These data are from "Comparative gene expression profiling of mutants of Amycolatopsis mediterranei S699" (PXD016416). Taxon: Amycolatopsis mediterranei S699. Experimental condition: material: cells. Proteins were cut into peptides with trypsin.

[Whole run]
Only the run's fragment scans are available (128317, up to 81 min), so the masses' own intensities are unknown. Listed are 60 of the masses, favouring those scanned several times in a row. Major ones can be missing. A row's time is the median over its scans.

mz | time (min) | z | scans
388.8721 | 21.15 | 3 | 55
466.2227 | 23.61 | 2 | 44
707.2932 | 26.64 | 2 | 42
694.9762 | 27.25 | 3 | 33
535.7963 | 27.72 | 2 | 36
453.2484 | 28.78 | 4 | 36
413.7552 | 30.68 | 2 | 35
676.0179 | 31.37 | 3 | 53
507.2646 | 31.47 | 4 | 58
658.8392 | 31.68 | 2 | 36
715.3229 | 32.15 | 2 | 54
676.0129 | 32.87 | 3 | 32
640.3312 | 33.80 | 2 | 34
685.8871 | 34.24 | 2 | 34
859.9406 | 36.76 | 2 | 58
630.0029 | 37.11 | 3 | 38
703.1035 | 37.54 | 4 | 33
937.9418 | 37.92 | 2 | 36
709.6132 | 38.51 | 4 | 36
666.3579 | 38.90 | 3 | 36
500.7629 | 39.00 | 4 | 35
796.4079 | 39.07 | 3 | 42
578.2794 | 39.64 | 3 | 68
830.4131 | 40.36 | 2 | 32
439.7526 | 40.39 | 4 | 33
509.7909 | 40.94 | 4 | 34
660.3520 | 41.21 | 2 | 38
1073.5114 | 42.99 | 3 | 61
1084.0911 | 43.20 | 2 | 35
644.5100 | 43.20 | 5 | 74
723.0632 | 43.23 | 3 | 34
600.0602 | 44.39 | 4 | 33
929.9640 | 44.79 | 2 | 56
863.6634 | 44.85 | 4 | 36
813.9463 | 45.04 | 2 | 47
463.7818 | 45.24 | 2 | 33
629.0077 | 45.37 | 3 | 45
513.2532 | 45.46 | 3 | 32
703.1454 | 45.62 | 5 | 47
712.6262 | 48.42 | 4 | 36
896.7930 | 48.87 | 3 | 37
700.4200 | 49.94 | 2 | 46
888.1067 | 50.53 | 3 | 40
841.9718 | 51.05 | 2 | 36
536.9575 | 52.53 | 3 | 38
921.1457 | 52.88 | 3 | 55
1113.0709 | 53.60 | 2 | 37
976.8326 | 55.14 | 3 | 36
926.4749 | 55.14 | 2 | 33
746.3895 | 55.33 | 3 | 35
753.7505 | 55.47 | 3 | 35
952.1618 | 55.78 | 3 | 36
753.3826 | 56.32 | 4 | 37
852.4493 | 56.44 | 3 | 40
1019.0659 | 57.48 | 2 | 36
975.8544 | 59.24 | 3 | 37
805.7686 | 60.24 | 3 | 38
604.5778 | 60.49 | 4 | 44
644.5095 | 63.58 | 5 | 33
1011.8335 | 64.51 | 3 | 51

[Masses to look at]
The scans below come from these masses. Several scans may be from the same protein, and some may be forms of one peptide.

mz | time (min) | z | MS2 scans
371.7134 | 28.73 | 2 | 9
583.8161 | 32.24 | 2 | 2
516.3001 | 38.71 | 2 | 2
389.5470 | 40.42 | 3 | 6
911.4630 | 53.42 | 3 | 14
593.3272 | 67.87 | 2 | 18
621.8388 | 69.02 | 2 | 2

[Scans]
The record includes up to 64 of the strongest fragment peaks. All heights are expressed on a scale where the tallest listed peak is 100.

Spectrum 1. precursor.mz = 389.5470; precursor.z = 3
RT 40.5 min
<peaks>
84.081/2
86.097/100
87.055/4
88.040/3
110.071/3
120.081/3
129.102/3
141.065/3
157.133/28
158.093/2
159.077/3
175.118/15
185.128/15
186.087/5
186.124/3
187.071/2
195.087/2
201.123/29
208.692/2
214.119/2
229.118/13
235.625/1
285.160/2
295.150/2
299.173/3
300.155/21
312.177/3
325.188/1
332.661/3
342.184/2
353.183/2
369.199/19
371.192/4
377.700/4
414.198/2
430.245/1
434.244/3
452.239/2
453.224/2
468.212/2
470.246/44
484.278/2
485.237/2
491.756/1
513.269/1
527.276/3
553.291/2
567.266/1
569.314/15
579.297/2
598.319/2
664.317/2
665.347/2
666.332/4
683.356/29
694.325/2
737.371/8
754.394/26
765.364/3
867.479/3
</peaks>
Fragment annotation:
175.118,y1
312.177,y2
369.199,y3
470.246,y4
235.625,y4^2
569.314,y5
285.160,y5^2
683.356,y6
342.184,y6^2
754.394,y7
377.700,y7^2
867.479,y8
434.244,y8^2
491.756,y9^2
527.276,y10^2
185.128,b2
300.155,b3
484.278,b5
598.319,b6
158.093,y1-NH3
295.150,y2-NH3
452.239,y4-H2O
453.224,y4-NH3
665.347,y6-H2O
666.332,y6-NH3
737.371,y7-NH3
157.133,a2
141.065,int TG-H2O
159.077,int TG
186.087,int AN
186.124,int NV-CO
187.071,int AD
195.087,int GH
201.123,int VT
214.119,int NV
229.118,int DL
299.173,int LAN
371.192,int ADLA
414.198,int DLAN
86.097,immonium L/I
87.055,immonium N
88.040,immonium D
110.071,immonium H
Best candidate: LADLANVTGHR, high

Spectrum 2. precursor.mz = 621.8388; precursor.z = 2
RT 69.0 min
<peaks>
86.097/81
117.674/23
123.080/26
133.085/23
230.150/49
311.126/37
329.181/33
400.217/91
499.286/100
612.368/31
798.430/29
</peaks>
Fragment annotation:
329.181,b3
400.217,b4
499.286,b5
612.368,b6
798.430,b8
230.150,a2
86.097,immonium L/I
Best candidate: (cam)-SIAAVLADIAANG, low

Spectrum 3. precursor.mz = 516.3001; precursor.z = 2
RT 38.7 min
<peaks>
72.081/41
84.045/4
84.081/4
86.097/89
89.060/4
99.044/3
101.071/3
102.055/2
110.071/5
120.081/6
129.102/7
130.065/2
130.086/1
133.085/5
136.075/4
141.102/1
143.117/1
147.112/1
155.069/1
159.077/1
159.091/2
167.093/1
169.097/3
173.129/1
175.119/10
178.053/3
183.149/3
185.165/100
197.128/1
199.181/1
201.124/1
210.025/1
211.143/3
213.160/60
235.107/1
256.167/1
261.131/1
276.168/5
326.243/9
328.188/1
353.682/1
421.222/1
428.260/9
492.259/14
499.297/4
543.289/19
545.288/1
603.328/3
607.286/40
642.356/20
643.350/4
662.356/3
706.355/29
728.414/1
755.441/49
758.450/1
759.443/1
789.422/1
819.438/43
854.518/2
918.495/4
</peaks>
Fragment annotation:
175.119,y1
421.222,y3
492.259,y4
607.286,y5
706.355,y6
353.682,y6^2
819.438,y7
213.160,b2
326.243,b3
428.260,y4-CH4SO
543.289,y5-CH4SO
642.356,y6-CH4SO
755.441,y7-CH4SO
185.165,a2
328.188,int LVD
72.081,immonium V
86.097,immonium L/I
Best candidate: LVLVDAM(ox)VR, high

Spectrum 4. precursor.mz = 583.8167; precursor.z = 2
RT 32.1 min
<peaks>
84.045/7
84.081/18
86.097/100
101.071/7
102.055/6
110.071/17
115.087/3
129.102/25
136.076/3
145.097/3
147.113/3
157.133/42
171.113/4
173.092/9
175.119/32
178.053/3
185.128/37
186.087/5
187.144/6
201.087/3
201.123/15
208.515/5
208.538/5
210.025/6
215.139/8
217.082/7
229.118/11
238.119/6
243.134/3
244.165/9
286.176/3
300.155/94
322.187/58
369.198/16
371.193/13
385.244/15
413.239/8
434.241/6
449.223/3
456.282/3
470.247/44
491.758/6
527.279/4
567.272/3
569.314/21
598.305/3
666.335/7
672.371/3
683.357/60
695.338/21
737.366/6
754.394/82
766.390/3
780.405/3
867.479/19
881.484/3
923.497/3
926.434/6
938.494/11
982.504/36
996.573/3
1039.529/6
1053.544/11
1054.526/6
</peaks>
The same neutral mass as scan 1, in a different charge state, but 8 min earlier. The peaks in common include that scan's y4, y5, y6, y7, y8, y8^2, y9^2 and y10^2.
Fragment annotation:
175.119,y1
369.198,y3
470.247,y4
569.314,y5
683.357,y6
754.394,y7
867.479,y8
434.241,y8^2
982.504,y9
491.758,y9^2
1053.544,y10
527.279,y10^2
185.128,b2
300.155,b3
413.239,b4
666.335,y6-NH3
737.366,y7-NH3
157.133,a2
385.244,a4
186.087,int AN
201.123,int VT
229.118,int DL
371.193,int ADLA
86.097,immonium L/I
110.071,immonium H
Best candidate: LADLANVTGHR, high

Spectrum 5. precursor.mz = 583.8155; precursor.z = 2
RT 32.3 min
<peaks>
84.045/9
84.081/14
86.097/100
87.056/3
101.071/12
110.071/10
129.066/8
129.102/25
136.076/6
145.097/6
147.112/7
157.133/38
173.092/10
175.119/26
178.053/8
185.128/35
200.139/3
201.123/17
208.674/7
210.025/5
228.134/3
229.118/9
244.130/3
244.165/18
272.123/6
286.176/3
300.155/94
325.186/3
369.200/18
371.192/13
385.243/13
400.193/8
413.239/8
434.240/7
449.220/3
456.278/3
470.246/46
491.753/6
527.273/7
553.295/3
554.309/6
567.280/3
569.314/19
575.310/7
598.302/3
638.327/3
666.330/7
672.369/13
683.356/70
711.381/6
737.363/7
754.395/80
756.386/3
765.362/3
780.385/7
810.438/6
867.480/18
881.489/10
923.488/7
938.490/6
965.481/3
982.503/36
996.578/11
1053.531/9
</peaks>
Same precursor as scan 4 and at about the same time. The peaks in common include scan 4's y6, y7, y8, y8^2, y9, y9^2, y10 and y10^2.
Fragment annotation:
175.119,y1
369.200,y3
470.246,y4
569.314,y5
683.356,y6
754.395,y7
867.480,y8
434.240,y8^2
982.503,y9
491.753,y9^2
1053.531,y10
527.273,y10^2
185.128,b2
300.155,b3
413.239,b4
666.330,y6-NH3
737.363,y7-NH3
965.481,y9-NH3
157.133,a2
385.243,a4
201.123,int VT
229.118,int DL
371.192,int ADLA
86.097,immonium L/I
87.056,immonium N
110.071,immonium H
Best candidate: LADLANVTGHR, high

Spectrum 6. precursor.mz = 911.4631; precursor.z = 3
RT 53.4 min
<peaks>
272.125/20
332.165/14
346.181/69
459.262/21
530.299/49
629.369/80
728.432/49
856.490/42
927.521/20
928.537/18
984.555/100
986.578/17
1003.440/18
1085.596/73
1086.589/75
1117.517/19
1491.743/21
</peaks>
Fragment annotation:
346.181,y3
459.262,y4
530.299,y5
629.369,y6
728.432,y7
856.490,y8
927.521,y9
984.555,y10
1085.596,y11
272.125,b3
1003.440,b9
Best candidate: AAEENPDYLIETSTLTGAQVVALGNR, fairly high

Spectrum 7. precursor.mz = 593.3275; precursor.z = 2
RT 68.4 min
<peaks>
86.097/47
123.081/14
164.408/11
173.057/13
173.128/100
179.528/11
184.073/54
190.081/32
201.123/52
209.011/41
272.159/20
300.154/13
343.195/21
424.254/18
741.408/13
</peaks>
Fragment annotation:
190.081,y2
201.123,b2
272.159,b3
343.195,b4
741.408,b8
173.057,y2-NH3
424.254,b5-H2O
173.128,a2
300.154,int LAD
86.097,immonium L/I
Best candidate: SIAAVLADIAANG, fairly high

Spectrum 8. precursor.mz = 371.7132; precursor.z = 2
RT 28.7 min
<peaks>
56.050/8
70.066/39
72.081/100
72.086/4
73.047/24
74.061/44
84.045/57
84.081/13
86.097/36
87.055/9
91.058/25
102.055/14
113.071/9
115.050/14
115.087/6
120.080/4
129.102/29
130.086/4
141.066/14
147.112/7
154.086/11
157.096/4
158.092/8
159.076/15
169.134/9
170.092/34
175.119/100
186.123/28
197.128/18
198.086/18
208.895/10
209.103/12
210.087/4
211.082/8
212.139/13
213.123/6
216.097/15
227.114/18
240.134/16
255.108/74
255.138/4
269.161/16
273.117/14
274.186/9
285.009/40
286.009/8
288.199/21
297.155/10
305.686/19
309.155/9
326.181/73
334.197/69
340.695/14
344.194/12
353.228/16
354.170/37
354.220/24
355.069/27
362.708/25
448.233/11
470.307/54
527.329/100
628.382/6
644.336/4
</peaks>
Fragment annotation:
175.119,y1
274.186,y2
470.307,y4
527.329,y5
628.382,y6
115.050,b2
216.097,b3
273.117,b4
158.092,y1-NH3
353.228,y3-H2O
305.686,y6-H2O^2
334.197,y7-H2O^2
198.086,b3-H2O
255.108,b4-H2O
87.055,a2
362.708,precursor-H2O^2
129.102,int GV-CO
141.066,int GT-H2O
157.096,int GV
159.076,int GT
169.134,int VP-CO
197.128,int VP
70.066,immonium P
72.081,immonium V
74.061,immonium T
Best candidate: GGTGVPVR, high

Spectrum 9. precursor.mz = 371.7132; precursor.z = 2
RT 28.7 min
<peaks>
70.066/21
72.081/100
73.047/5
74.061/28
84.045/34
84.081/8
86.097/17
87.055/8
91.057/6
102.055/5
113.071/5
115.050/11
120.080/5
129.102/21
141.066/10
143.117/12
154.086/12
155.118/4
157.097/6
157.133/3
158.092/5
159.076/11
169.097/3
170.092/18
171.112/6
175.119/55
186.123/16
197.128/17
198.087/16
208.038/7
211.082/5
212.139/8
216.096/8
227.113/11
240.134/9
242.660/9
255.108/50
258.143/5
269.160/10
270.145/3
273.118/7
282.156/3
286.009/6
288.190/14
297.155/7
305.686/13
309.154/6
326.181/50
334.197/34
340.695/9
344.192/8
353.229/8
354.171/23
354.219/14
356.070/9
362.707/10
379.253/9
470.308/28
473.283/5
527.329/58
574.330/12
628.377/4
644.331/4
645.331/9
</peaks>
Same precursor as scan 8 and at about the same time. Shared peaks include scan 8's b2, b3, b4, y1, y4, y5 and y6.
Fragment annotation:
175.119,y1
470.308,y4
527.329,y5
628.377,y6
115.050,b2
216.096,b3
273.118,b4
158.092,y1-NH3
353.229,y3-H2O
305.686,y6-H2O^2
334.197,y7-H2O^2
198.087,b3-H2O
255.108,b4-H2O
87.055,a2
362.707,precursor-H2O^2
129.102,int GV-CO
141.066,int GT-H2O
157.097,int GV
159.076,int GT
197.128,int VP
240.134,int TGV-H2O
258.143,int TGV
70.066,immonium P
72.081,immonium V
74.061,immonium T
Best candidate: GGTGVPVR, fairly high

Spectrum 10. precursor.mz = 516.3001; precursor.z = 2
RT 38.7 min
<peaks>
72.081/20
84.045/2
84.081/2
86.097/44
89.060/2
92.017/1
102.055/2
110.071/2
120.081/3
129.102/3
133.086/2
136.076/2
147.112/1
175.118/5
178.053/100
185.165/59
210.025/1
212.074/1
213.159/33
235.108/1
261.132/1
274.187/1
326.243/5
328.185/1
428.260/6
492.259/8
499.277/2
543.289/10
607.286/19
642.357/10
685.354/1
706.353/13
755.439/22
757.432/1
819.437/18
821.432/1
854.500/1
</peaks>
The same precursor as scan 3 and at about the same time. Recurring here: scan 3's b2, b3, y1, y4, y5, y6 and y7.
Fragment annotation:
175.118,y1
274.187,y2
492.259,y4
607.286,y5
706.353,y6
819.437,y7
213.159,b2
326.243,b3
428.260,y4-CH4SO
543.289,y5-CH4SO
642.357,y6-CH4SO
755.439,y7-CH4SO
185.165,a2
328.185,int LVD
72.081,immonium V
86.097,immonium L/I
Best candidate: LVLVDAM(ox)VR, high

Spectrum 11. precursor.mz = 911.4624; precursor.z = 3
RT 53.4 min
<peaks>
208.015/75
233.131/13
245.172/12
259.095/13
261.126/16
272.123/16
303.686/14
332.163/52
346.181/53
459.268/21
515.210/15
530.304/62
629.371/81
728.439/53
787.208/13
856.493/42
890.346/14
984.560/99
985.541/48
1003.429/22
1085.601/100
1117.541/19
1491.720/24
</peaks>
The same precursor as scan 6 and at about the same time. Recurring here: that scan's y3, y4, y5, y6, y7, y8, y10 and y11.
Fragment annotation:
346.181,y3
459.268,y4
530.304,y5
629.371,y6
728.439,y7
856.493,y8
984.560,y10
1085.601,y11
272.123,b3
515.210,b5
890.346,b8
1003.429,b9
Best candidate: AAEENPDYLIETSTLTGAQVVALGNR, fairly high

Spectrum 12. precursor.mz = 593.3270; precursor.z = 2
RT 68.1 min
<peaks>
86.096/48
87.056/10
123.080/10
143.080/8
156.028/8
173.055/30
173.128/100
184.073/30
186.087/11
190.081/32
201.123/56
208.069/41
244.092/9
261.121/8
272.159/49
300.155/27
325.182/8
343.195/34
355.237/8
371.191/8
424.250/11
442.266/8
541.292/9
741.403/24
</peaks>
Same precursor as scan 7 and at about the same time. Shared peaks include that scan's b2, b3, b4, b8 and y2.
Fragment annotation:
190.081,y2
261.121,y3
201.123,b2
272.159,b3
343.195,b4
442.266,b5
741.403,b8
173.055,y2-NH3
244.092,y3-NH3
325.182,b4-H2O
424.250,b5-H2O
173.128,a2
143.080,int AA
186.087,int AN
300.155,int LAD
371.191,int ADIA
86.096,immonium L/I
87.056,immonium N
Best candidate: SIAAVLADIAANG, high

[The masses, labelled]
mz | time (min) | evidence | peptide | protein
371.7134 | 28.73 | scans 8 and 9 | GGTGVPVR | pepA
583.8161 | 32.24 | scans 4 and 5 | LADLANVTGHR | pepA
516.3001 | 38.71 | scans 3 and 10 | LVLVDAM(ox)VR | pepA
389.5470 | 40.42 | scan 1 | LADLANVTGHR | pepA
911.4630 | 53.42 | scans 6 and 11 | AAEENPDYLIETSTLTGAQVVALGNR | pepA
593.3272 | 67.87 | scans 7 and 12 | SIAAVLADIAANG | pepA
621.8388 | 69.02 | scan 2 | (cam)-SIAAVLADIAANG (only a guess) | pepA, if the peptide is right

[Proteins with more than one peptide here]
- Scans 1, 3, 4, 5, 6, 7, 8, 9, 10, 11 and 12: 5 peptides of Probable cytosol aminopeptidase (pepA, A0A9R0U7J2). These scans cover residues 350-384, 426-436 and 479-499 of its 499 residues. Scan 2 may belong here too.